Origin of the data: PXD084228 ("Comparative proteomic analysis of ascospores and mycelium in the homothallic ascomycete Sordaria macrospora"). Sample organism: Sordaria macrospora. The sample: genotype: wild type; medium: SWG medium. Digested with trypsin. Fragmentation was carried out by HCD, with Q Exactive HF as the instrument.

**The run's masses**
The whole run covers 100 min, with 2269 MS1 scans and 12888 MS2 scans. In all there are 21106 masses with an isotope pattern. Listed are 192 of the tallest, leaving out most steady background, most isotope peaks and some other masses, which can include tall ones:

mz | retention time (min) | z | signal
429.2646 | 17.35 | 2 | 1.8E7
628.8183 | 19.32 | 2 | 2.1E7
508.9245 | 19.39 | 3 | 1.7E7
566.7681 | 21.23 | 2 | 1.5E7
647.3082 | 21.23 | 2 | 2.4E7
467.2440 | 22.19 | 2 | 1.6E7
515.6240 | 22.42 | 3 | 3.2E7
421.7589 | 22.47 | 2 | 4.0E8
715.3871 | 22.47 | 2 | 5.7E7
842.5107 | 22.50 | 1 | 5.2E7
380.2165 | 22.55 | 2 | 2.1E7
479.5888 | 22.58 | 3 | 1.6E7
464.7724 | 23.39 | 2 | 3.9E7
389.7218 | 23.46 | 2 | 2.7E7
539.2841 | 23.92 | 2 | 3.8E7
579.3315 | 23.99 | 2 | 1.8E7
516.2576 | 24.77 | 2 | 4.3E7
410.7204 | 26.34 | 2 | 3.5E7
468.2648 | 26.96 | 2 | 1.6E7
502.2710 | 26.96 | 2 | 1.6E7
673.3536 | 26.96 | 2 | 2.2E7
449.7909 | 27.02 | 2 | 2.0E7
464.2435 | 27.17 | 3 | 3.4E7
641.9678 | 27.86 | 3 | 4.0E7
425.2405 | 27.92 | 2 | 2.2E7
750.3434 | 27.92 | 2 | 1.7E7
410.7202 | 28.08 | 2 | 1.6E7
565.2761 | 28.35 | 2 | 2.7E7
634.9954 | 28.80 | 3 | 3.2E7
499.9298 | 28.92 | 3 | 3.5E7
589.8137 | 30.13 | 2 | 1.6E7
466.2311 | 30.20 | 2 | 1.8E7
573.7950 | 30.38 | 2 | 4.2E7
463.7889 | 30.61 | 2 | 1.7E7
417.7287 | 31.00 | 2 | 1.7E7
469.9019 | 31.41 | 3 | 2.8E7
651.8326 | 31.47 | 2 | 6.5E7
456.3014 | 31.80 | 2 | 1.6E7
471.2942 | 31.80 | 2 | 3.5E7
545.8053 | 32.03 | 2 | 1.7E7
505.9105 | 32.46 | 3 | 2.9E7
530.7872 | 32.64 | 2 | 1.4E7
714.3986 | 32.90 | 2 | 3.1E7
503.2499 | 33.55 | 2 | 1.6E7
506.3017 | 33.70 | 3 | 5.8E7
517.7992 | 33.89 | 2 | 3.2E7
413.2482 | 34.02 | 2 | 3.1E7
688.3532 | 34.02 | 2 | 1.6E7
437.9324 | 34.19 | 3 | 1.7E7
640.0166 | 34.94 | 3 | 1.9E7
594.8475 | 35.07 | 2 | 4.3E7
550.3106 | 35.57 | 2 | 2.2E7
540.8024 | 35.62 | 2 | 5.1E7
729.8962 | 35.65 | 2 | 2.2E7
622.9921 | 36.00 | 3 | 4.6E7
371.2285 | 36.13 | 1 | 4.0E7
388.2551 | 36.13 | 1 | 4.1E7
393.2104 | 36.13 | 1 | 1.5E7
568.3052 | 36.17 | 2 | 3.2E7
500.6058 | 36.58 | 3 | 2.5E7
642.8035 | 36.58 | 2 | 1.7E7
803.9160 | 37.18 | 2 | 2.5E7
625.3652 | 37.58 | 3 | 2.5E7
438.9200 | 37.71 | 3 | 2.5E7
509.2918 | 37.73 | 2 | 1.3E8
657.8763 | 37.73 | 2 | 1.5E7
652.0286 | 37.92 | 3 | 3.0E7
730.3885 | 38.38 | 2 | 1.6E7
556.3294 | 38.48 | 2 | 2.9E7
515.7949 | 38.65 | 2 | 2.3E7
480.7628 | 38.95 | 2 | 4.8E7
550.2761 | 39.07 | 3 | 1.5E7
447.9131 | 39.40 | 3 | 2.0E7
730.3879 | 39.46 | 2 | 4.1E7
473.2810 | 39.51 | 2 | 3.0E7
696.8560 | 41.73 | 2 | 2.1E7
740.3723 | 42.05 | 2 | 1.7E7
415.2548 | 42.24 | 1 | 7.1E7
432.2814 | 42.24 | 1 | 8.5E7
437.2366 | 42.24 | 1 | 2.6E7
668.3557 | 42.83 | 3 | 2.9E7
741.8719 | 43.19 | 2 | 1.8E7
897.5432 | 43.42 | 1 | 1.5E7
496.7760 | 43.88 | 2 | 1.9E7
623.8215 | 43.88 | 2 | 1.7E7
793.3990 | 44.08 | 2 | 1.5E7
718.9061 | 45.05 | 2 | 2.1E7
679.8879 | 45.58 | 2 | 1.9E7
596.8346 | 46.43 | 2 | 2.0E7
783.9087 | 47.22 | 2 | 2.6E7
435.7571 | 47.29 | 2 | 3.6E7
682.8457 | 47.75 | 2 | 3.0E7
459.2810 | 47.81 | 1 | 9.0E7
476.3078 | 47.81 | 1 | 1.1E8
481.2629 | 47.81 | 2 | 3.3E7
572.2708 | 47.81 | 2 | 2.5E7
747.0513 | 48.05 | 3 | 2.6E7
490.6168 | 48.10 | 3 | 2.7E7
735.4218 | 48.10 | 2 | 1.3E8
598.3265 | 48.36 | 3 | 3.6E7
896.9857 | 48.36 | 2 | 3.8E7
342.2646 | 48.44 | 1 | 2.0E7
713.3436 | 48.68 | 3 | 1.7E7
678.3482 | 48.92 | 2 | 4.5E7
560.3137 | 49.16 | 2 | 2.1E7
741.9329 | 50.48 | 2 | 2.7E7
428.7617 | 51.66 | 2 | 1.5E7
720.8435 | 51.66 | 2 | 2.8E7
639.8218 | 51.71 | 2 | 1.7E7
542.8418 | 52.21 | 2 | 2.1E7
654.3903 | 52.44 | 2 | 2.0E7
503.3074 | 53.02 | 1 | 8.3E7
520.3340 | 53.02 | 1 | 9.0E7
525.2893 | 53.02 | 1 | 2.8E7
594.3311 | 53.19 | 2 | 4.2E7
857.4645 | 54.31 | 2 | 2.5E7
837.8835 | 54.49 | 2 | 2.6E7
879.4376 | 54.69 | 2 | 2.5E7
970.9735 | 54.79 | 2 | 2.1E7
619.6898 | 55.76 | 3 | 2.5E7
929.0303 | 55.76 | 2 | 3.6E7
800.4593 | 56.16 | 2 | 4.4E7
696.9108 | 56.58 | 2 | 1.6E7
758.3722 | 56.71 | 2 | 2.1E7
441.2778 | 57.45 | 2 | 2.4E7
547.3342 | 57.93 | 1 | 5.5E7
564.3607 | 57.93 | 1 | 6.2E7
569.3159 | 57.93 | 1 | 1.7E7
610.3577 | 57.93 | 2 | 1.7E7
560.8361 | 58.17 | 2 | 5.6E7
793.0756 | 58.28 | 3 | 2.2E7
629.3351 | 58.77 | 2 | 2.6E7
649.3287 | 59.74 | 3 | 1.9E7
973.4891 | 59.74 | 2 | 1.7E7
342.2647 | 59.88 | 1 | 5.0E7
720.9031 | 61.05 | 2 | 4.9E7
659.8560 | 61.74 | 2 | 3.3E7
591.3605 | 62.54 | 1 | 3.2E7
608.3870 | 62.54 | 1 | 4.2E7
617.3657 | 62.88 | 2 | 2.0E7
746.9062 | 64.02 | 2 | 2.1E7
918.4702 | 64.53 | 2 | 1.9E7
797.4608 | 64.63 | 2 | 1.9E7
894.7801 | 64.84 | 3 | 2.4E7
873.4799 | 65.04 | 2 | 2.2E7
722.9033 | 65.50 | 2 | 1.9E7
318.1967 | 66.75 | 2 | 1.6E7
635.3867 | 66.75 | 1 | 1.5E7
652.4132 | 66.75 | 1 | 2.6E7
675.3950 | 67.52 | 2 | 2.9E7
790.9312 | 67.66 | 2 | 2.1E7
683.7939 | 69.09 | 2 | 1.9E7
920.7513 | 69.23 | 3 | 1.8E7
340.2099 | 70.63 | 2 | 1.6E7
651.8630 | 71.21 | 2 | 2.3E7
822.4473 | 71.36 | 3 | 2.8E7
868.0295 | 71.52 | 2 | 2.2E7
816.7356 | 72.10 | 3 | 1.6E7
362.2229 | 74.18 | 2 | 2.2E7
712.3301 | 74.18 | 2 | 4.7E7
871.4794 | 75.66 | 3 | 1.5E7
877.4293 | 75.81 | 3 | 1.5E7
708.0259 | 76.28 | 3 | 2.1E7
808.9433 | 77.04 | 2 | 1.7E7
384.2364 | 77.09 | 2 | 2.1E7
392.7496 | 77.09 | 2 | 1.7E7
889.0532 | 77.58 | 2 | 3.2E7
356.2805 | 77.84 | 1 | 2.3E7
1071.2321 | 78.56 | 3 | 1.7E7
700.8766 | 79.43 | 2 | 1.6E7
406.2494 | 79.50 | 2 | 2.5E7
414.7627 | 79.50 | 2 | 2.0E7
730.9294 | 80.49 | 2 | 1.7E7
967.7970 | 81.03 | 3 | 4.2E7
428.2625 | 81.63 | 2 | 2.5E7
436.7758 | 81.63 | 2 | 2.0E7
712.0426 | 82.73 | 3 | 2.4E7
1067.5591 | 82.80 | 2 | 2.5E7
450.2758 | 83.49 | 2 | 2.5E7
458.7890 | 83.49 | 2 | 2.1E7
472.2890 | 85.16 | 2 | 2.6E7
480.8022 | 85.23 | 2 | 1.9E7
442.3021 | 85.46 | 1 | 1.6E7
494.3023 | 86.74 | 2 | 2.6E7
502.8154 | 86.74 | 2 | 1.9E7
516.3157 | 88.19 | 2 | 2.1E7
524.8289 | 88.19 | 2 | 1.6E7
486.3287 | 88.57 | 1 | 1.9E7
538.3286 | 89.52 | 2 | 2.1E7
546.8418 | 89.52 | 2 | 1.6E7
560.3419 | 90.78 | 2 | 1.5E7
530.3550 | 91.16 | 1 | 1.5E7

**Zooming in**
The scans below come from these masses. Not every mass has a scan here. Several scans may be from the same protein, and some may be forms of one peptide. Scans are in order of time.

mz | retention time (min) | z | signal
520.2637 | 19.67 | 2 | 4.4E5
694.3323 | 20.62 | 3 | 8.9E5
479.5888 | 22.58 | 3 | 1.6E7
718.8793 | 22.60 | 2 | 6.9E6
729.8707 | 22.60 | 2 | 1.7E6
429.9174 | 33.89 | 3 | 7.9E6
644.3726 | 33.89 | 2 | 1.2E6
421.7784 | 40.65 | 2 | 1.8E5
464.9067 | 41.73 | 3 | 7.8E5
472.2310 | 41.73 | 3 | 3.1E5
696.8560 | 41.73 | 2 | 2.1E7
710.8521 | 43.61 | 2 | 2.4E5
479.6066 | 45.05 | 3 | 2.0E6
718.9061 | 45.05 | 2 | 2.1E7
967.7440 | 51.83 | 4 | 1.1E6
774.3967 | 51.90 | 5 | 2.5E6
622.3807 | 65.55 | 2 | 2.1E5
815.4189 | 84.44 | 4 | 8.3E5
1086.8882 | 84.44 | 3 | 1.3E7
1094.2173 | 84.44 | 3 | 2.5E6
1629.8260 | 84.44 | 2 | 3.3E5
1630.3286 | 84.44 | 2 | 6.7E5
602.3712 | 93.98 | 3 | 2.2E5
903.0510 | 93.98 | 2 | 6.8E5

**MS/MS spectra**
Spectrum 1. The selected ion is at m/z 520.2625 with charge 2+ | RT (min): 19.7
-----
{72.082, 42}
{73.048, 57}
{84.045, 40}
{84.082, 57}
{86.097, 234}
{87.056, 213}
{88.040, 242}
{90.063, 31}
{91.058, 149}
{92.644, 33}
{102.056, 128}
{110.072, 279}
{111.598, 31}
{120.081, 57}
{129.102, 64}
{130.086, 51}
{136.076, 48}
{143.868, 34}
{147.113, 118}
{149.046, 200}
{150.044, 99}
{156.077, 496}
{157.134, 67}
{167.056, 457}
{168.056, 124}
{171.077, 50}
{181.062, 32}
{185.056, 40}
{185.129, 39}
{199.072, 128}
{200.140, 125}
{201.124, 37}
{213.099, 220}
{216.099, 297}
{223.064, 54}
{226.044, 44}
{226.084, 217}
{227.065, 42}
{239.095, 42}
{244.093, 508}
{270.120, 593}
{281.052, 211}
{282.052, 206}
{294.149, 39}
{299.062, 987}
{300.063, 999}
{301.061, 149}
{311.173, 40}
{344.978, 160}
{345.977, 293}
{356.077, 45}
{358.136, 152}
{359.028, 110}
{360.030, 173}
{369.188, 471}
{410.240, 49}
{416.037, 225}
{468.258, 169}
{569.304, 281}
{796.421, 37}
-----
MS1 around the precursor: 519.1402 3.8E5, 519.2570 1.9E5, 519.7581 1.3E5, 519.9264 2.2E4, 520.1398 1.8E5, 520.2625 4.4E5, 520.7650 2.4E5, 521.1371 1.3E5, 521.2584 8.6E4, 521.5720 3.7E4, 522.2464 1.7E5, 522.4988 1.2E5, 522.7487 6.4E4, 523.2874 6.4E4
Matches:
  NENITVVGGH - 0.99
Fragment matches: 72.08 -> V immonium | 84.05 -> E-H2O immonium | 86.10 -> L/I immonium | 87.06 -> a1 | 102.06 -> E immonium | 110.07 -> H immonium | 156.08 -> y1 | 201.12 -> internal-TV | 213.10 -> y2 | 216.10 -> a2 | 226.08 -> b2-H2O | 227.07 -> b2-NH3 | 244.09 -> b2 | 270.12 -> y3 | 358.14 -> b3 | 369.19 -> y4 | 468.26 -> y5 | 569.30 -> y6

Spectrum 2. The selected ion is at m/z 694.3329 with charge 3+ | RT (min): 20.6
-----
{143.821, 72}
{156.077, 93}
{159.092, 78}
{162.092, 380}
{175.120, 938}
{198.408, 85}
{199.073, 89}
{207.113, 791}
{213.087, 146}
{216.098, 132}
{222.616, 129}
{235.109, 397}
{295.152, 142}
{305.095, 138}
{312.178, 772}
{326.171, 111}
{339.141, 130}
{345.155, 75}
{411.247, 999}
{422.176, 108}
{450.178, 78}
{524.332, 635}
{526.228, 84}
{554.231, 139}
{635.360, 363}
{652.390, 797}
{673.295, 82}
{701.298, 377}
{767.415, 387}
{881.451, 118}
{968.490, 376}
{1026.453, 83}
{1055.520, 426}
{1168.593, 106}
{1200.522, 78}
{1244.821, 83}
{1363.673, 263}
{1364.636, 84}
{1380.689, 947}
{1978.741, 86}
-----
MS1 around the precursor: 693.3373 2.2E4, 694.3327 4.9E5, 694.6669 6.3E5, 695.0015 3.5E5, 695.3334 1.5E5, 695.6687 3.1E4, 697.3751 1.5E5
Matches:
  FSQSNHPDLSSNDQLVHR - 0.99
Fragment matches: 175.12 -> y1 | 207.11 -> a2 | 213.09 -> internal-PD | 216.10 -> internal-SQ | 235.11 -> b2 | 295.15 -> y2-NH3 | 312.18 -> y2 | 326.17 -> internal-PDL | 339.14 -> internal-SNH | 345.16 -> b3-H2O | 411.25 -> y3 | 524.33 -> y4 | 635.36 -> y5-NH3 | 652.39 -> y5 | 701.30 -> b6 | 767.42 -> y6 | 881.45 -> y7 | 968.49 -> y8 | 1026.45 -> b9 | 1055.52 -> y9 | 1168.59 -> y10 | 1200.52 -> b11 | 1363.67 -> y12-NH3 | 1380.69 -> y12

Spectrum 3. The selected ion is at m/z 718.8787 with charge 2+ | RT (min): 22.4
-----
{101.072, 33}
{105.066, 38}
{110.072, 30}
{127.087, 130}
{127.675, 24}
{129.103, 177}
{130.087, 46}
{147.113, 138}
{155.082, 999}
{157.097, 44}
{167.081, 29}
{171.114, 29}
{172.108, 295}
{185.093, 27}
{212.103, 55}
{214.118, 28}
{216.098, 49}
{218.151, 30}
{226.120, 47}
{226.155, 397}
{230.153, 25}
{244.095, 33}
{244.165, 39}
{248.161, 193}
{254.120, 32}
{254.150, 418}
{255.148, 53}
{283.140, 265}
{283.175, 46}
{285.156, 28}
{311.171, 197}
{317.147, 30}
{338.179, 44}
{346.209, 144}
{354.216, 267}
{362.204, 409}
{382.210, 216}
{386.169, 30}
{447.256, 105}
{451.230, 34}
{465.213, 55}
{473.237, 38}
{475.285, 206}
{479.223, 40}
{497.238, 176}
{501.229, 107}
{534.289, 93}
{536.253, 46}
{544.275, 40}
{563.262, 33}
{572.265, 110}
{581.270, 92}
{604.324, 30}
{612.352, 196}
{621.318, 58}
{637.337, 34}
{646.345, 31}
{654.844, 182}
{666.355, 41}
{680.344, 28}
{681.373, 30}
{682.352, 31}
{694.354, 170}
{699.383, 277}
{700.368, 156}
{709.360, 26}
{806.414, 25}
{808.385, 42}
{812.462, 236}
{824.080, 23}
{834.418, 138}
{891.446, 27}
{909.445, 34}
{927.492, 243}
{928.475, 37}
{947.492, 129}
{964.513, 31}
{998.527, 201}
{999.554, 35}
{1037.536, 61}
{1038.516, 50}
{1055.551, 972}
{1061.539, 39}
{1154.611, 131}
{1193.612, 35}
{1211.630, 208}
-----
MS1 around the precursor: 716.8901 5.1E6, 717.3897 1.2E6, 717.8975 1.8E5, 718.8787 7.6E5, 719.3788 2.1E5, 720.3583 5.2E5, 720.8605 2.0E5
Matches:
  GAPGVGADLSHINTK - 0.99
Fragment matches: 101.07 -> a2 | 110.07 -> H immonium | 127.09 -> internal-PG-CO | 129.10 -> y1-H2O | 130.09 -> y1-NH3 | 147.11 -> y1 | 155.08 -> internal-PG | 157.10 -> internal-GV | 214.12 -> internal-GVG | 216.10 -> internal-NT | 226.12 -> b3 | 230.15 -> y2-H2O | 244.10 -> internal-GAD | 248.16 -> y2 | 254.15 -> internal-PGV | 255.15 -> a4 | 283.14 -> b4 | 285.16 -> internal-GVGA | 311.17 -> internal-PGVG | 354.22 -> a5 | 362.20 -> y3 | 382.21 -> b5 | 475.29 -> y4 | 497.24 -> internal-PGVGAD | 612.35 -> y5 | 646.35 -> y13-NH3++ | 654.84 -> y13++ | 681.37 -> y6-H2O | 682.35 -> y6-NH3 | 699.38 -> y6 | 812.46 -> y7 | 927.49 -> y8 | 998.53 -> y9 | 1037.54 -> y10-H2O | 1038.52 -> y10-NH3 | 1055.55 -> y10 | 1154.61 -> y11 | 1193.61 -> y12-H2O | 1211.63 -> y12

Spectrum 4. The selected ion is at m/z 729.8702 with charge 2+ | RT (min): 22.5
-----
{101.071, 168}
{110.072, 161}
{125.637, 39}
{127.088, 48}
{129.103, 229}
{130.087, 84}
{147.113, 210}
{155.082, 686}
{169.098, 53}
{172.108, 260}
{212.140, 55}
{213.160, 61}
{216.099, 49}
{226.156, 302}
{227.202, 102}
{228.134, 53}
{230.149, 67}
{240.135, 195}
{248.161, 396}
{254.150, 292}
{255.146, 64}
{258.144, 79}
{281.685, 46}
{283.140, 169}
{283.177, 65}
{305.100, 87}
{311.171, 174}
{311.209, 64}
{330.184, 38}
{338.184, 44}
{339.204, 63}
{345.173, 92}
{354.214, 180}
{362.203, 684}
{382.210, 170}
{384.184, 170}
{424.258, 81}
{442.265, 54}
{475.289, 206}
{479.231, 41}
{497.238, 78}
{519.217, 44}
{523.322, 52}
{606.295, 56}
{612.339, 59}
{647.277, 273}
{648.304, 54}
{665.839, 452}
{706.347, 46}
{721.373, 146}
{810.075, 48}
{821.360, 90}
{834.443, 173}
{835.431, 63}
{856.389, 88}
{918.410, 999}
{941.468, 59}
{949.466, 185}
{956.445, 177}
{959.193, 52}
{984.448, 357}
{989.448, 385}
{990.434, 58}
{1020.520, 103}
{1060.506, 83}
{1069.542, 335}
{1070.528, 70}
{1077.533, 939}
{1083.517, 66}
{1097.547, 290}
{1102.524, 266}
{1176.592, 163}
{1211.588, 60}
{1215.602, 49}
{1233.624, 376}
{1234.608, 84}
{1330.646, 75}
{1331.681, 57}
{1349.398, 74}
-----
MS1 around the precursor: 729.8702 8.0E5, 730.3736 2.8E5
Against scan 3, this peptide measures about 21.98 Da heavier. The peaks in common include that scan's b4, b5, y1, y2, y3, y4 and y5. Shifted by that mass: scan 3's y8 to 949.47, y9 to 1020.52, y10 to 1077.53, y11 to 1176.59, y12 to 1233.62.
Matches:
  GAPGVGADLSHINTK and a sodium ion in place of a proton (+21.982 Da), position not fixed by the fragments - 0.90
Fragment matches: 101.07 -> a2 | 110.07 -> H immonium | 127.09 -> internal-PG-CO | 129.10 -> y1-H2O | 130.09 -> y1-NH3 | 147.11 -> y1 | 155.08 -> internal-PG | 169.10 -> internal-AP | 216.10 -> internal-NT | 228.13 -> internal-IN | 230.15 -> y2-H2O | 248.16 -> y2 | 254.15 -> internal-PGV | 255.15 -> a4 | 283.14 -> b4 | 311.17 -> internal-PGVG | 338.18 -> internal-LSH | 345.17 -> y3-NH3 | 354.21 -> a5 | 362.20 -> y3 | 382.21 -> b5 | 475.29 -> y4 | 519.22 -> internal-PGVGAD(+21.98) | 606.30 -> b13++ | 612.34 -> y5 | 647.28 -> b8 | 648.30 -> b14-NH3++ | 665.84 -> y13++ | 949.47 -> y8 | 984.45 -> b11 | 1020.52 -> y9 | 1060.51 -> y10-NH3 | 1069.54 -> a12 | 1077.53 -> y10 | 1097.55 -> b12 | 1176.59 -> y11 | 1211.59 -> b13 | 1215.60 -> y12-H2O | 1233.62 -> y12

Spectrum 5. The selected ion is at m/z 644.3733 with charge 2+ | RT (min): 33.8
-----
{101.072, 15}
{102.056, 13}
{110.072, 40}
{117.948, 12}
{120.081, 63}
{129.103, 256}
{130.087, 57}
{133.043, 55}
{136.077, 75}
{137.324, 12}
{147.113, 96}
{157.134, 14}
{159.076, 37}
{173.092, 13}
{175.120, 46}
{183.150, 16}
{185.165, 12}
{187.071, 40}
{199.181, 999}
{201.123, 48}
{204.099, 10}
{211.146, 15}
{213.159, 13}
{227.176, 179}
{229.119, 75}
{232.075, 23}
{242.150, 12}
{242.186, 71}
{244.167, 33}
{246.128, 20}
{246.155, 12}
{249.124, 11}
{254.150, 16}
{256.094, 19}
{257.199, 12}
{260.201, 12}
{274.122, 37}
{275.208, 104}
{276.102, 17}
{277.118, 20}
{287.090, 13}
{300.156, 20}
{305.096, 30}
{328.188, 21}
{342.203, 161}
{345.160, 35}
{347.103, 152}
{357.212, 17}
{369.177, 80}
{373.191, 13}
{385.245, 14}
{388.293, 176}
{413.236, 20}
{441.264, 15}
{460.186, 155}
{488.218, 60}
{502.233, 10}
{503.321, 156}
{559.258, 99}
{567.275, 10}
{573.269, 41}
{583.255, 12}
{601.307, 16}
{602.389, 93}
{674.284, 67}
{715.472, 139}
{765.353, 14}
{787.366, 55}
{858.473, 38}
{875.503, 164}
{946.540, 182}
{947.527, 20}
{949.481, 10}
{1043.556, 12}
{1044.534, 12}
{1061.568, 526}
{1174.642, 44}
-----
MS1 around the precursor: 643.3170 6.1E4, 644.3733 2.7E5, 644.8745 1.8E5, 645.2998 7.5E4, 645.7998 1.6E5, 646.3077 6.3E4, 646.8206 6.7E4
Matches:
  LIDAC(+57.02)LVDLKK - 0.99
Fragment matches: 129.10 -> y1-H2O | 130.09 -> y1-NH3 | 133.04 -> C(cam) immonium | 147.11 -> y1 | 159.08 -> internal-DA-CO | 185.17 -> internal-LV-CO | 187.07 -> internal-DA | 199.18 -> a2 | 201.12 -> internal-ID-CO | 213.16 -> internal-LV | 227.18 -> b2 | 229.12 -> internal-ID | 232.08 -> internal-AC(+57.02) | 242.19 -> internal-LK | 246.13 -> internal-C(+57.02)L-CO | 257.20 -> y2-H2O | 274.12 -> internal-C(+57.02)L | 275.21 -> y2 | 300.16 -> internal-IDA | 328.19 -> internal-LVD | 342.20 -> b3 | 345.16 -> internal-AC(+57.02)L | 347.10 -> internal-DAC(+57.02) | 357.21 -> internal-DLK | 373.19 -> internal-C(+57.02)LV | 385.25 -> a4 | 388.29 -> y3 | 413.24 -> b4 | 460.19 -> internal-IDAC(+57.02) | 488.22 -> internal-C(+57.02)LVD | 503.32 -> y4 | 573.27 -> b5 | 602.39 -> y5 | 715.47 -> y6 | 858.47 -> y7-NH3 | 875.50 -> y7 | 946.54 -> y8 | 1043.56 -> y9-H2O | 1044.53 -> y9-NH3 | 1061.57 -> y9 | 1174.64 -> y10

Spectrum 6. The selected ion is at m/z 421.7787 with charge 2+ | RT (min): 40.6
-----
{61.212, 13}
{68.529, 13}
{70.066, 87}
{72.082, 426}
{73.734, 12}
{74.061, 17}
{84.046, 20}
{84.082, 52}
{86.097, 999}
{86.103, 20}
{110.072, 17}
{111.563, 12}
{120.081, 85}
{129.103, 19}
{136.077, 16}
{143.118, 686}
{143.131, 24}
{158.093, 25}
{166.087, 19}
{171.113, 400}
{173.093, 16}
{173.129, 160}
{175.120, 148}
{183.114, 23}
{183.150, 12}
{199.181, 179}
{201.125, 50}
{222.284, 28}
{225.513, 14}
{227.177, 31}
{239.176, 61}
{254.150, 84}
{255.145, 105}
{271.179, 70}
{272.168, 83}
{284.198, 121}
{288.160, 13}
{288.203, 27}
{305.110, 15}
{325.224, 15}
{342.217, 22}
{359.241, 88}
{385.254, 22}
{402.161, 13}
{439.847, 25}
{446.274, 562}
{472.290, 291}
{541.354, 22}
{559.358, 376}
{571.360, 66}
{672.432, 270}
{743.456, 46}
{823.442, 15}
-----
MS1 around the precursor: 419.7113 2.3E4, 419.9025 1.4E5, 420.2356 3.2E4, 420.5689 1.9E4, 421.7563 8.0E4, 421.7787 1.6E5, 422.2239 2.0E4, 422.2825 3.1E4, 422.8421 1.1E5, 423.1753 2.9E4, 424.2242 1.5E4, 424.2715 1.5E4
Matches:
  GLLLSAIR - 0.99
Fragment matches: 86.10 -> L/I immonium | 143.12 -> a2 | 158.09 -> y1-NH3 | 171.11 -> b2 | 173.13 -> internal-LS-CO | 175.12 -> y1 | 183.11 -> internal-LS-H2O | 199.18 -> internal-LL-CO | 201.13 -> internal-LS | 227.18 -> internal-LL | 271.18 -> y2-NH3 | 284.20 -> b3 | 288.20 -> y2 | 342.22 -> y3-NH3 | 359.24 -> y3 | 446.27 -> y4 | 559.36 -> y5

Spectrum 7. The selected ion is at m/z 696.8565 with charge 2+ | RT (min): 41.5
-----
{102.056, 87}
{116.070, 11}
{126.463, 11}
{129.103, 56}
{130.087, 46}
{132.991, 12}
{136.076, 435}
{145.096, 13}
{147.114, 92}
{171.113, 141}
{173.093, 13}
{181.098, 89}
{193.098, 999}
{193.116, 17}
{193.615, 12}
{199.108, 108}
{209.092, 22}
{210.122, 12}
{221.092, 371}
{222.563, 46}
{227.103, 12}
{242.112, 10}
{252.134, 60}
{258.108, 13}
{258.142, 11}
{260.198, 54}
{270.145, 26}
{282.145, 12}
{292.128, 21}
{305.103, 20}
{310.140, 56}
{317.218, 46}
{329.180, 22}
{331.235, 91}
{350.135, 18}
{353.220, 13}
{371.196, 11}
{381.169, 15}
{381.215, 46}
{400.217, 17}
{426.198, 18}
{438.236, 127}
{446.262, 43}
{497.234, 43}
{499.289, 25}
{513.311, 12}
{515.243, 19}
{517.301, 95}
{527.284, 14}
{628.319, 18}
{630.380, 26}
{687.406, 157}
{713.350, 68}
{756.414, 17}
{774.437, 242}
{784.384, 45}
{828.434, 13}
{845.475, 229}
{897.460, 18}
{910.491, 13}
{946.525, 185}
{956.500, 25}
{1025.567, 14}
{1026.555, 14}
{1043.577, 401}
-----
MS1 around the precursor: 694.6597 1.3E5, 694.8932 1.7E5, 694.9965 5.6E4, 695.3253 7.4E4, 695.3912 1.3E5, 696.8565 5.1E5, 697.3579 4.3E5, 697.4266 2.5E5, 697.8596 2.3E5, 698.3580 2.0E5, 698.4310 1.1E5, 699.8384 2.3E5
Matches:
  GYEPTASGLADALK - 0.99
Fragment matches: 102.06 -> E immonium | 129.10 -> y1-H2O | 130.09 -> y1-NH3 | 136.08 -> Y immonium | 145.10 -> internal-TA-CO | 147.11 -> y1 | 171.11 -> internal-GL | 173.09 -> internal-TA | 181.10 -> internal-PT-H2O | 193.10 -> a2 | 199.11 -> internal-PT | 209.09 -> internal-EP-H2O | 221.09 -> b2 | 227.10 -> internal-EP | 252.13 -> internal-PTA-H2O | 258.11 -> internal-ADA | 260.20 -> y2 | 270.15 -> internal-PTA | 329.18 -> internal-ASGL | 331.24 -> y3 | 350.14 -> b3 | 371.20 -> internal-LADA | 446.26 -> y4 | 499.29 -> y5-H2O | 517.30 -> y5 | 527.28 -> internal-PTASGL | 630.38 -> y6 | 687.41 -> y7 | 774.44 -> y8 | 845.48 -> y9 | 946.53 -> y10 | 1025.57 -> y11-H2O | 1026.56 -> y11-NH3 | 1043.58 -> y11

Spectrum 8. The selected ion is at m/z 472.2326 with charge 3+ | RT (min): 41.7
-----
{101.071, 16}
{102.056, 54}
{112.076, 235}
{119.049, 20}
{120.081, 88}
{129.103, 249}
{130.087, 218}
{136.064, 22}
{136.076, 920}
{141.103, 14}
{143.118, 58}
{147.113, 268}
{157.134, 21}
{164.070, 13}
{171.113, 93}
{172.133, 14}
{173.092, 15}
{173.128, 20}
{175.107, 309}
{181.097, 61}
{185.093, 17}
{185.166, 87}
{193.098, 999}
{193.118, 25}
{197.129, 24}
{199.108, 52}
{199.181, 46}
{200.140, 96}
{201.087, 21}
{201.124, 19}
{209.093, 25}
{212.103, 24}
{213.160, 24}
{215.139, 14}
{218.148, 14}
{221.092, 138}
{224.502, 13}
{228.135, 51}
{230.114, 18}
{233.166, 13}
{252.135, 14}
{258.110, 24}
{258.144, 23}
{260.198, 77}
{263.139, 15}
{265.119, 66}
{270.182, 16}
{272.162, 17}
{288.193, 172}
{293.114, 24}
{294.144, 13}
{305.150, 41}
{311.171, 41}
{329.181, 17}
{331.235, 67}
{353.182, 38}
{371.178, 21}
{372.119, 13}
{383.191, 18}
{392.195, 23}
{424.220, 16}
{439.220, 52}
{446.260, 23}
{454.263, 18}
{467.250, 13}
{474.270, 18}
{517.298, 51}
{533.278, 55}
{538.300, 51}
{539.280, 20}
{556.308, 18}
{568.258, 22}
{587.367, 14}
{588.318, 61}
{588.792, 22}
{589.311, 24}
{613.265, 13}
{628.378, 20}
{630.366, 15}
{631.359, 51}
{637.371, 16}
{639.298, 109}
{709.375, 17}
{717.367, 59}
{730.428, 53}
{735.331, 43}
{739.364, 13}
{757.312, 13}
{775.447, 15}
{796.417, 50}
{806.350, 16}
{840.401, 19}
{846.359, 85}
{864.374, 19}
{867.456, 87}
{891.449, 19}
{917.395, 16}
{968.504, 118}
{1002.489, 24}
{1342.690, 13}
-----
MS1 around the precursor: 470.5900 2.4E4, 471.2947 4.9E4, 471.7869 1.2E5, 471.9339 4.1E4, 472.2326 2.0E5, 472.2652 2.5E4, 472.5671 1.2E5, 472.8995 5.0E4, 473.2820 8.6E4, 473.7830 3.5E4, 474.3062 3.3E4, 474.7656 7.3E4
Against scan 7, this peptide measures about 21.98 Da heavier. Recurring here: that scan's b2, y1, y2 and y3. Shifted by that mass: scan 7's y5 to 539.28, y8 to 796.42, y9 to 867.46, y10 to 968.50.
Matches:
  GYEPTASGLADALK, carrying a sodium ion in place of a proton (+21.982 Da) at an undetermined site - 0.90
Fragment matches: 102.06 -> E immonium | 129.10 -> y1-H2O | 130.09 -> y1-NH3 | 136.08 -> Y immonium | 143.12 -> internal-GL-CO | 147.11 -> y1 | 171.11 -> internal-GL | 173.09 -> internal-TA | 181.10 -> internal-PT-H2O | 193.10 -> a2 | 199.11 -> internal-PT | 221.09 -> b2 | 258.14 -> internal-SGL | 260.20 -> y2 | 265.12 -> internal-YE-CO | 293.11 -> internal-YE | 329.18 -> internal-ASGL | 331.24 -> y3 | 533.28 -> y11++ | 539.28 -> y5 | 588.79 -> y12-H2O++ | 796.42 -> y8 | 867.46 -> y9 | 968.50 -> y10

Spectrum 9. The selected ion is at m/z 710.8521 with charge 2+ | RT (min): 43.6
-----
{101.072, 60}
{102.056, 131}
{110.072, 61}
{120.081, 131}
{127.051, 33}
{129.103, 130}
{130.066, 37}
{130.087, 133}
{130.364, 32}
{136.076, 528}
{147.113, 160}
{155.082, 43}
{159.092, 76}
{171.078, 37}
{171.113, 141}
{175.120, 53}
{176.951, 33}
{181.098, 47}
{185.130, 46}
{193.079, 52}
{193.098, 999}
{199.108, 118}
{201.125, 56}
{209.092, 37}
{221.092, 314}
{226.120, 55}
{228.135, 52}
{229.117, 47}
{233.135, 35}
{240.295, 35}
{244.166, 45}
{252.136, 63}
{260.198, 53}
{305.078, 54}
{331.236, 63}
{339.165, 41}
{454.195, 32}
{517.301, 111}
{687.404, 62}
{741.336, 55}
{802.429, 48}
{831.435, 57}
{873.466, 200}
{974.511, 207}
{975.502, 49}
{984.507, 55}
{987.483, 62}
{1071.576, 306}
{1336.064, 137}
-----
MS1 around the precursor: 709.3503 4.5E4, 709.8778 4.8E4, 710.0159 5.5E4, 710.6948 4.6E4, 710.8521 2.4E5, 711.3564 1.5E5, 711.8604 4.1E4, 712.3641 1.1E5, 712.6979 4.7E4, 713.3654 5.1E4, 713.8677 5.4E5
Against scan 7, the neutral mass is about 27.99 Da heavier. The peaks in common include scan 7's b2, y1, y2, y3, y5 and y7. Shifted by that mass: scan 7's y8 to 802.43, y9 to 873.47, y10 to 974.51, y11 to 1071.58.
Matches:
  GYEPTAS(+27.99)GLADALK - 0.90
Fragment matches: 102.06 -> E immonium | 129.10 -> y1-H2O | 130.09 -> y1-NH3 | 136.08 -> Y immonium | 147.11 -> y1 | 171.11 -> internal-GL | 181.10 -> internal-PT-H2O | 185.13 -> internal-LA | 193.10 -> a2 | 199.11 -> internal-PT | 221.09 -> b2 | 260.20 -> y2 | 331.24 -> y3 | 517.30 -> y5 | 687.40 -> y7 | 802.43 -> y8 | 873.47 -> y9 | 974.51 -> y10 | 1071.58 -> y11

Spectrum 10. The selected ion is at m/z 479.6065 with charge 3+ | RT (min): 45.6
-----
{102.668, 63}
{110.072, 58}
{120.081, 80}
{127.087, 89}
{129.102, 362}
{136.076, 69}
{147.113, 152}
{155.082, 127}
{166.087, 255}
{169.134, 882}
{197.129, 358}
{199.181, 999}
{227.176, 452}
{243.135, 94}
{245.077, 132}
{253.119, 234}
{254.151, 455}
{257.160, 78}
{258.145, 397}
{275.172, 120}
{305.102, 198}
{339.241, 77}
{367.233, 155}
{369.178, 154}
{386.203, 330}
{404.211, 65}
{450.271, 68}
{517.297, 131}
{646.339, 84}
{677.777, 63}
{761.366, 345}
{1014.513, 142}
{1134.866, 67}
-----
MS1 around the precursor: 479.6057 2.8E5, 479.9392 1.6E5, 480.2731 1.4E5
Matches:
  ILPVGPVDEIEQK - 0.99
Fragment matches: 127.09 -> internal-GP-CO | 129.10 -> y1-H2O | 147.11 -> y1 | 155.08 -> internal-GP | 169.13 -> internal-PV-CO | 197.13 -> internal-PV | 199.18 -> a2 | 227.18 -> b2 | 243.14 -> internal-EI | 245.08 -> internal-DE | 254.15 -> internal-PVG | 257.16 -> y2-H2O | 258.15 -> y2-NH3 | 275.17 -> y2 | 367.23 -> internal-LPVG | 369.18 -> internal-GPVD | 386.20 -> y3-H2O | 404.21 -> y3 | 450.27 -> internal-PVGPV | 517.30 -> y4 | 646.34 -> y5 | 761.37 -> y6 | 1014.51 -> y9

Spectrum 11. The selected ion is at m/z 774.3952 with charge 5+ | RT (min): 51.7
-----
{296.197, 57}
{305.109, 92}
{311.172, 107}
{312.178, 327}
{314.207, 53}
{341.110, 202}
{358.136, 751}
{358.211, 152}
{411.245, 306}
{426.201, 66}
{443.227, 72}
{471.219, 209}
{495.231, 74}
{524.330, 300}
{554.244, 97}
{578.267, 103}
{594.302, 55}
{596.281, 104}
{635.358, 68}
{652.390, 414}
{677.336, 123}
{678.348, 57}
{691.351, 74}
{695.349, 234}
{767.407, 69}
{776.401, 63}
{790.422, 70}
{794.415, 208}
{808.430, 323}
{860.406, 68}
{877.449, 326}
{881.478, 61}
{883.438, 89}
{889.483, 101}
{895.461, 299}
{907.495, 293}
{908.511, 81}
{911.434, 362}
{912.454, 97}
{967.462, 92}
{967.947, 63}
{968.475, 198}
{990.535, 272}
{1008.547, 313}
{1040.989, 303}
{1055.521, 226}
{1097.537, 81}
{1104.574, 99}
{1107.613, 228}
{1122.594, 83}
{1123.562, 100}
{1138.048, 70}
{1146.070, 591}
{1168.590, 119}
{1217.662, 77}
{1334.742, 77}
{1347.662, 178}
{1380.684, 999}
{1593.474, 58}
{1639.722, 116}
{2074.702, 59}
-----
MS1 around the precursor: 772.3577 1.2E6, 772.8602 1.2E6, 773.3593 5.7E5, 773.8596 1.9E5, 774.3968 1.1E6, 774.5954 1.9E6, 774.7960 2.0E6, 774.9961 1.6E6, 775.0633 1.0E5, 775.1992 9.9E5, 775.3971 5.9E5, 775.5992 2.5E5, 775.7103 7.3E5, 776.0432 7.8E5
Compared with scan 2, the neutral mass is about 1786.96 Da heavier. Shared peaks include that scan's y3, y4, y5, y6, y8, y9, y10 and y12.
Matches:
  NENITVVGGHSGVTIVPLFSQSNHPDLSSNDQLVHR - 0.90
Fragment matches: 296.20 -> internal-ITV-H2O | 312.18 -> y2 | 314.21 -> internal-ITV | 341.11 -> b3-NH3 | 358.14 -> b3 | 358.21 -> internal-PLF | 411.25 -> y3 | 443.23 -> a4 | 471.22 -> b4 | 524.33 -> y4 | 635.36 -> y5-NH3 | 652.39 -> y5 | 767.41 -> y6 | 967.46 -> y17++ | 968.48 -> y8 | 1040.99 -> y18++ | 1055.52 -> y9 | 1097.54 -> y19++ | 1146.07 -> y20++ | 1168.59 -> y10 | 1347.66 -> b14-H2O | 1380.68 -> y12

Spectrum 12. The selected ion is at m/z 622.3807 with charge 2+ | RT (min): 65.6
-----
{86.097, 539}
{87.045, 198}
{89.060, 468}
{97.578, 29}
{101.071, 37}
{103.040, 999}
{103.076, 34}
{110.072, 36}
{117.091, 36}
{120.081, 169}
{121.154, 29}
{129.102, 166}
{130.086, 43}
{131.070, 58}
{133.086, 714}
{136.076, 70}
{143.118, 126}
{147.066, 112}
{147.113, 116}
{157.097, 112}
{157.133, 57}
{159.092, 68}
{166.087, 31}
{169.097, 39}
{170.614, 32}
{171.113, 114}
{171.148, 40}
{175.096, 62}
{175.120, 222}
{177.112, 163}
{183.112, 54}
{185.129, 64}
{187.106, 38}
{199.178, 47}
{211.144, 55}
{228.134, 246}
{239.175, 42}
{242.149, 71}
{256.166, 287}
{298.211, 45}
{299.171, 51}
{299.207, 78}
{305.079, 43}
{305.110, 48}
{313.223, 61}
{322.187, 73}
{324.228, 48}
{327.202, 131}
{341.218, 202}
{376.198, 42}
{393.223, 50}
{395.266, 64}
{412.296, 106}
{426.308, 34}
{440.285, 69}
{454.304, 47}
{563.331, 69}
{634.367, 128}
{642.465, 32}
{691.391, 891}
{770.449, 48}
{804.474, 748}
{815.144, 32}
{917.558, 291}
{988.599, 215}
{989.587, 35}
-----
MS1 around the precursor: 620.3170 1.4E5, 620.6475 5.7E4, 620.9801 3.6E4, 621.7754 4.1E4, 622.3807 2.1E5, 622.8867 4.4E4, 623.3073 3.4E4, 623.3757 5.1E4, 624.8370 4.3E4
Matches:
  VGVALLGAGIFAR - 0.98
Fragment matches: 86.10 -> L/I immonium | 120.08 -> F immonium | 129.10 -> a2 | 143.12 -> internal-VA-CO | 157.10 -> b2 | 157.13 -> internal-AL-CO | 171.11 -> internal-VA | 175.12 -> y1 | 185.13 -> internal-AL | 228.13 -> internal-GVA | 242.15 -> internal-LGA | 256.17 -> b3 | 298.21 -> internal-ALL | 299.17 -> internal-LGAG | 299.21 -> a4 | 327.20 -> b4 | 341.22 -> internal-GVAL | 376.20 -> y3-NH3 | 393.22 -> y3 | 412.30 -> a5 | 440.29 -> b5 | 563.33 -> y5 | 634.37 -> y6 | 691.39 -> y7 | 804.47 -> y8 | 917.56 -> y9 | 988.60 -> y10

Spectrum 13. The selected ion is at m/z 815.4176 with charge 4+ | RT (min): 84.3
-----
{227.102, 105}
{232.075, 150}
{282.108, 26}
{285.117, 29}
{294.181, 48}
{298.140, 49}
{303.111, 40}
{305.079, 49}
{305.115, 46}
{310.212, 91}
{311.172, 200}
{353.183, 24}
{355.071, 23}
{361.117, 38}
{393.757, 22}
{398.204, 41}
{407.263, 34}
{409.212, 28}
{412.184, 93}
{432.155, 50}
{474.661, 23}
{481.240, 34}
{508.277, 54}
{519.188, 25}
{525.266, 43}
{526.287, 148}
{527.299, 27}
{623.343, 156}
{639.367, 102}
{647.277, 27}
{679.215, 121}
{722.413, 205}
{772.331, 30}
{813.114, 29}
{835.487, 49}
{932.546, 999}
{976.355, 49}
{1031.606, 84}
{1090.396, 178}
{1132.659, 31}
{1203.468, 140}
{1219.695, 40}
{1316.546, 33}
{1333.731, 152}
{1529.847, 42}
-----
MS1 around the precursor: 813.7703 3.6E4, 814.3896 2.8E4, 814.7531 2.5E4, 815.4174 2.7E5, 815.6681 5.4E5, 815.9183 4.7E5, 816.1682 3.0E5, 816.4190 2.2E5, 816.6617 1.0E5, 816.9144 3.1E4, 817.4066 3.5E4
Matches:
  AC(+57.02)AESC(+57.02)PEANILVISNPVNSTVPIVSEIFK - 0.99
Fragment matches: 227.10 -> internal-PE | 232.08 -> b2 | 294.18 -> y2 | 298.14 -> internal-PEA | 303.11 -> b3 | 310.21 -> internal-VPI | 311.17 -> internal-NPV | 361.12 -> internal-C(+57.02)AE | 398.20 -> internal-SNPV | 407.26 -> y3 | 412.18 -> internal-PEAN | 432.16 -> b4 | 519.19 -> b5 | 525.27 -> internal-PEANI | 526.29 -> internal-PIVSE | 623.34 -> y5 | 639.37 -> internal-PIVSEI | 679.22 -> b6 | 722.41 -> y6 | 835.49 -> y7 | 932.55 -> y8 | 976.36 -> b9 | 1031.61 -> y9 | 1090.40 -> b10 | 1132.66 -> y10 | 1203.47 -> b11 | 1219.70 -> y11 | 1316.55 -> b12 | 1333.73 -> y12 | 1529.85 -> y14

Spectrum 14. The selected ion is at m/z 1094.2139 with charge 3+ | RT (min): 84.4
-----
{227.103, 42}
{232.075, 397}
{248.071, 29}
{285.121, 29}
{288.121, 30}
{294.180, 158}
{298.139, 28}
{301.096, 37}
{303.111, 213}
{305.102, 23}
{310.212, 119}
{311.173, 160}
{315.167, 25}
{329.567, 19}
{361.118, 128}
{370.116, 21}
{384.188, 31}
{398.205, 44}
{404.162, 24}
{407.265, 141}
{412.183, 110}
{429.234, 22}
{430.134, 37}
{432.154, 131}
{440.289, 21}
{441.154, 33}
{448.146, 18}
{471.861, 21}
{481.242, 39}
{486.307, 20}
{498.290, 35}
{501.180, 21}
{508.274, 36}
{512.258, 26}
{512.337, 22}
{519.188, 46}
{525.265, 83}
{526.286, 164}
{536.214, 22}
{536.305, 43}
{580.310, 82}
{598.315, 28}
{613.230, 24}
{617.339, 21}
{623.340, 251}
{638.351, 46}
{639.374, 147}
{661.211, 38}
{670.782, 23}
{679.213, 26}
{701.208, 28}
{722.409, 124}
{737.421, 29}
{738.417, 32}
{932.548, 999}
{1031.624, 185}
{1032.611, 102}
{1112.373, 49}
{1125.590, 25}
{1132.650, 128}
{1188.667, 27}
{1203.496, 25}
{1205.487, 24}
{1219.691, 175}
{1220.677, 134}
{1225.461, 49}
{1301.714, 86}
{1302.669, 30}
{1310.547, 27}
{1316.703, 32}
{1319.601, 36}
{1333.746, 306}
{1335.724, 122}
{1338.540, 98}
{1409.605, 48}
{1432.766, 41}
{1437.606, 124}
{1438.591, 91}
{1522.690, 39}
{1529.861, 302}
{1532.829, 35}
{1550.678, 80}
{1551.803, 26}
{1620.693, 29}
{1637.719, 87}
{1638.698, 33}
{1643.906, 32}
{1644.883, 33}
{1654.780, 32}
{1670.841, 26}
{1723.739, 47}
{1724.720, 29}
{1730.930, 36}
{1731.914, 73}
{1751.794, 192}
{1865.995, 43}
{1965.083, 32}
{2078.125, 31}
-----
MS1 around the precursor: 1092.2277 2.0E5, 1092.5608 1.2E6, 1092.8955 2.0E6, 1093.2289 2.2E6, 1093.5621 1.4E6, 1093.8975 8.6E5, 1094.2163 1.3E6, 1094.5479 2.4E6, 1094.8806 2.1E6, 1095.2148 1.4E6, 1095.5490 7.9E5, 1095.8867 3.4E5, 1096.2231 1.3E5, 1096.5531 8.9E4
Compared with scan 13, this peptide measures about 21.98 Da heavier. The peaks in common include scan 13's y5, y6, y8, y9, y10, y11, y12 and y14. Shifted by that mass: scan 13's b10 to 1112.37, b11 to 1225.46, b12 to 1338.54.
Matches:
  AC(+57.02)AESC(+57.02)PEANILVISNPVNSTVPIVSEIFK, carrying a sodium ion in place of a proton (+21.982 Da) at an undetermined site - 0.90
Fragment matches: 232.08 -> b2 | 248.07 -> internal-SC(+57.02) | 288.12 -> internal-AES | 294.18 -> y2 | 303.11 -> b3 | 310.21 -> internal-VPI | 311.17 -> internal-NPV | 315.17 -> internal-ISN | 361.12 -> internal-C(+57.02)AE | 398.21 -> internal-SNPV | 404.16 -> a4 | 407.27 -> y3 | 429.23 -> internal-IVSE | 432.15 -> b4 | 440.29 -> internal-NILV | 448.15 -> internal-C(+57.02)AES | 501.18 -> b5-H2O | 519.19 -> b5 | 526.29 -> internal-PIVSE | 536.31 -> y4 | 598.32 -> internal-PVNSTV | 623.34 -> y5 | 639.37 -> internal-PIVSEI | 661.21 -> b6-H2O | 679.21 -> b6 | 722.41 -> y6 | 932.55 -> y8 | 1031.62 -> y9 | 1112.37 -> b10 | 1132.65 -> y10 | 1219.69 -> y11 | 1225.46 -> b11 | 1301.71 -> y24++ | 1310.55 -> a12 | 1316.70 -> y12-NH3 | 1333.75 -> y12 | 1338.54 -> b12 | 1437.61 -> b13 | 1529.86 -> y14 | 1550.68 -> b14 | 1620.69 -> b15-NH3 | 1637.72 -> b15 | 1643.91 -> y15 | 1730.93 -> y16 | 1751.79 -> b16

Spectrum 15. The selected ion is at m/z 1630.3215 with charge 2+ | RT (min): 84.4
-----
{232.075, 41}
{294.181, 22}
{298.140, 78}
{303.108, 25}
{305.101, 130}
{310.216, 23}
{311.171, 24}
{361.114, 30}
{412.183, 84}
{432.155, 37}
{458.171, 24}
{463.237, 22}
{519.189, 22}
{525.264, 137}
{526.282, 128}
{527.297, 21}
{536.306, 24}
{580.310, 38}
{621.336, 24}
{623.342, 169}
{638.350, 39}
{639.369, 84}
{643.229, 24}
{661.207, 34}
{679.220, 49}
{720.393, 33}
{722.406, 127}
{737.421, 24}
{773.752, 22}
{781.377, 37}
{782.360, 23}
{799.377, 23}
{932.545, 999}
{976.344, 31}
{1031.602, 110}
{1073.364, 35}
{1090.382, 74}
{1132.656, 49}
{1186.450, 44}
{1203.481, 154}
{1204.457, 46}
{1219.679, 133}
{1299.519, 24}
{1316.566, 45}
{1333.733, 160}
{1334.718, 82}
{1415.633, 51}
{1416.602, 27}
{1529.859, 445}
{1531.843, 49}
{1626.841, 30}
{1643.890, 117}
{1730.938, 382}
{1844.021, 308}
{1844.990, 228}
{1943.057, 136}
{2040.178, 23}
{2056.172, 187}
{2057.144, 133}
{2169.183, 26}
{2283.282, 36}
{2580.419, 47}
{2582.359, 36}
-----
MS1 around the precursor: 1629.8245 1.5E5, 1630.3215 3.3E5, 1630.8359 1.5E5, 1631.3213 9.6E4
Matches:
  AC(+57.02)AESC(+57.02)PEANILVISNPVNSTVPIVSEIFK via the M+1 peak - 0.99
Fragment matches: 232.08 -> b2 | 294.18 -> y2 | 298.14 -> internal-PEA | 303.11 -> b3 | 311.17 -> internal-NPV | 361.11 -> internal-C(+57.02)AE | 412.18 -> internal-PEAN | 432.16 -> b4 | 458.17 -> internal-C(+57.02)PEA | 519.19 -> b5 | 525.26 -> internal-PEANI | 536.31 -> y4 | 623.34 -> y5 | 638.35 -> internal-PEANIL | 639.37 -> internal-PIVSEI | 661.21 -> b6-H2O | 679.22 -> b6 | 722.41 -> y6 | 932.55 -> y8 | 976.34 -> b9 | 1031.60 -> y9 | 1073.36 -> b10-NH3 | 1090.38 -> b10 | 1132.66 -> y10 | 1186.45 -> b11-NH3 | 1203.48 -> b11 | 1219.68 -> y11 | 1299.52 -> b12-NH3 | 1316.57 -> b12 | 1333.73 -> y12 | 1415.63 -> b13 | 1529.86 -> y14 | 1643.89 -> y15 | 1730.94 -> y16 | 1844.02 -> y17 | 1943.06 -> y18 | 2056.17 -> y19 | 2283.28 -> y21 | 2580.42 -> y24

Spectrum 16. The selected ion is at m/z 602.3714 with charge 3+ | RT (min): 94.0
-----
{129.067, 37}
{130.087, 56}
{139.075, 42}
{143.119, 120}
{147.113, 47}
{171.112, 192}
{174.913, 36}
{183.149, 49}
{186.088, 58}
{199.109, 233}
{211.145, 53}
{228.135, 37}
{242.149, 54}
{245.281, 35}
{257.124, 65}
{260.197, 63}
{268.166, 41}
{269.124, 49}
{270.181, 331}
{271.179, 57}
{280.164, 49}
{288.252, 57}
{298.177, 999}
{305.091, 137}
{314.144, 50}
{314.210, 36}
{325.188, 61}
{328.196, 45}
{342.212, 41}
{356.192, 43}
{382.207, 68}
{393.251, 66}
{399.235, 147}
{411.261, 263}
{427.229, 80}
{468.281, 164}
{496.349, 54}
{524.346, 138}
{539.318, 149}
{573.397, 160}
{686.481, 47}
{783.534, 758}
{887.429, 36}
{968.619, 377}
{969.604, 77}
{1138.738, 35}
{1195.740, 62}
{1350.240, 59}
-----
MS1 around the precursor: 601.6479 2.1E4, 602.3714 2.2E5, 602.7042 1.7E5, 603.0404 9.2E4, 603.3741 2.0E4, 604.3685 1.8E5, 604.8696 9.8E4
Matches:
  (+27.99)-VAVLGAAGGIGQPLSLLLK - 0.85
Fragment matches: 129.07 -> internal-GA | 130.09 -> y1-NH3 | 147.11 -> y1 | 171.11 -> a2 | 183.15 -> internal-PL-CO | 186.09 -> internal-GQ | 199.11 -> b2 | 211.15 -> internal-PL | 228.14 -> internal-GGI | 242.15 -> internal-LGA | 257.12 -> internal-GAAG | 260.20 -> y2 | 270.18 -> a3 | 280.16 -> b3-H2O | 298.18 -> b3 | 314.21 -> internal-LSL | 356.19 -> internal-GIGQ | 393.25 -> b4-H2O | 411.26 -> b4 | 468.28 -> b5 | 524.35 -> internal-PLSLL | 539.32 -> b6 | 573.40 -> y5 | 686.48 -> y6 | 783.53 -> y7 | 968.62 -> y9 | 1195.74 -> y12

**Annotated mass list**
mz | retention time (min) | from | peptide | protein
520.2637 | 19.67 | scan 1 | NENITVVGGH | Malate dehydrogenase (A0A8S8ZBS2)
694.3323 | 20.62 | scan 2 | FSQSNHPDLSSNDQLVHR | Malate dehydrogenase (A0A8S8ZBS2)
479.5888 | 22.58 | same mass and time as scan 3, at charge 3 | GAPGVGADLSHINTK | Malate dehydrogenase (A0A8S8ZBS2)
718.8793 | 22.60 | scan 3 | GAPGVGADLSHINTK | Malate dehydrogenase (A0A8S8ZBS2)
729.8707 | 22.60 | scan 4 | GAPGVGADLSHINTK with a sodium ion in place of a proton (+21.982 Da) (unlocalised) | Malate dehydrogenase (A0A8S8ZBS2)
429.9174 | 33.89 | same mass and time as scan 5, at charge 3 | LIDAC(+57.02)LVDLKK | Malate dehydrogenase (A0A8S8ZBS2)
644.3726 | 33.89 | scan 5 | LIDAC(+57.02)LVDLKK | Malate dehydrogenase (A0A8S8ZBS2)
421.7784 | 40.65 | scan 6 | GLLLSAIR | 3-methyl-2-oxobutanoate dehydrogenase (2-methylpropanoyl-transferring) (A0A8S9A0D9)
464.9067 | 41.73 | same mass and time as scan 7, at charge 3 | GYEPTASGLADALK | Malate dehydrogenase (A0A8S8ZBS2)
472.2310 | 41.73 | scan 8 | GYEPTASGLADALK, carrying a sodium ion in place of a proton (+21.982 Da) at an undetermined site | Malate dehydrogenase (A0A8S8ZBS2)
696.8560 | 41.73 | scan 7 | GYEPTASGLADALK | Malate dehydrogenase (A0A8S8ZBS2)
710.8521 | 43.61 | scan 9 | GYEPTAS(+27.99)GLADALK | Malate dehydrogenase (A0A8S8ZBS2)
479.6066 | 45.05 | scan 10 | ILPVGPVDEIEQK | Malate dehydrogenase (A0A8S8ZBS2)
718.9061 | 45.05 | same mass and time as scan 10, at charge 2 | ILPVGPVDEIEQK | Malate dehydrogenase (A0A8S8ZBS2)
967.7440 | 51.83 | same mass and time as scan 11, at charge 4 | NENITVVGGHSGVTIVPLFSQSNHPDLSSNDQLVHR | Malate dehydrogenase (A0A8S8ZBS2)
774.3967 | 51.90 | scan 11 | NENITVVGGHSGVTIVPLFSQSNHPDLSSNDQLVHR | Malate dehydrogenase (A0A8S8ZBS2)
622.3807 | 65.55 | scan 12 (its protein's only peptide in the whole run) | VGVALLGAGIFAR | NAD(P)-binding protein (A0A8S8ZHM1) (rests on one peptide)
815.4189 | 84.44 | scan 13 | AC(+57.02)AESC(+57.02)PEANILVISNPVNSTVPIVSEIFK | Malate dehydrogenase (A0A8S8ZBS2)
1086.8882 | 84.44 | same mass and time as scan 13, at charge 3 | AC(+57.02)AESC(+57.02)PEANILVISNPVNSTVPIVSEIFK | Malate dehydrogenase (A0A8S8ZBS2)
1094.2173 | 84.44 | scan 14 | AC(+57.02)AESC(+57.02)PEANILVISNPVNSTVPIVSEIFK plus a sodium ion in place of a proton (+21.982 Da), site not determined | Malate dehydrogenase (A0A8S8ZBS2)
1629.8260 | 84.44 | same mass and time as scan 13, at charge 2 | AC(+57.02)AESC(+57.02)PEANILVISNPVNSTVPIVSEIFK | Malate dehydrogenase (A0A8S8ZBS2)
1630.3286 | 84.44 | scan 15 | AC(+57.02)AESC(+57.02)PEANILVISNPVNSTVPIVSEIFK via the M+1 peak | Malate dehydrogenase (A0A8S8ZBS2)
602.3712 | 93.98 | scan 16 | (+27.99)-VAVLGAAGGIGQPLSLLLK | Malate dehydrogenase (A0A8S8ZBS2)
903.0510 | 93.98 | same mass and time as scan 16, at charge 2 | (+27.99)-VAVLGAAGGIGQPLSLLLK | Malate dehydrogenase (A0A8S8ZBS2)

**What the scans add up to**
- Scans 1, 2, 3, 4, 5, 7, 8, 9, 10, 11, 13, 14, 15 and 16: 9 peptides of Malate dehydrogenase (SMACR_08400, A0A8S8ZBS2). These scans cover residues 21-39, 54-68, 73-86, 122-151, 186-221 and 297-320 of its 335 residues.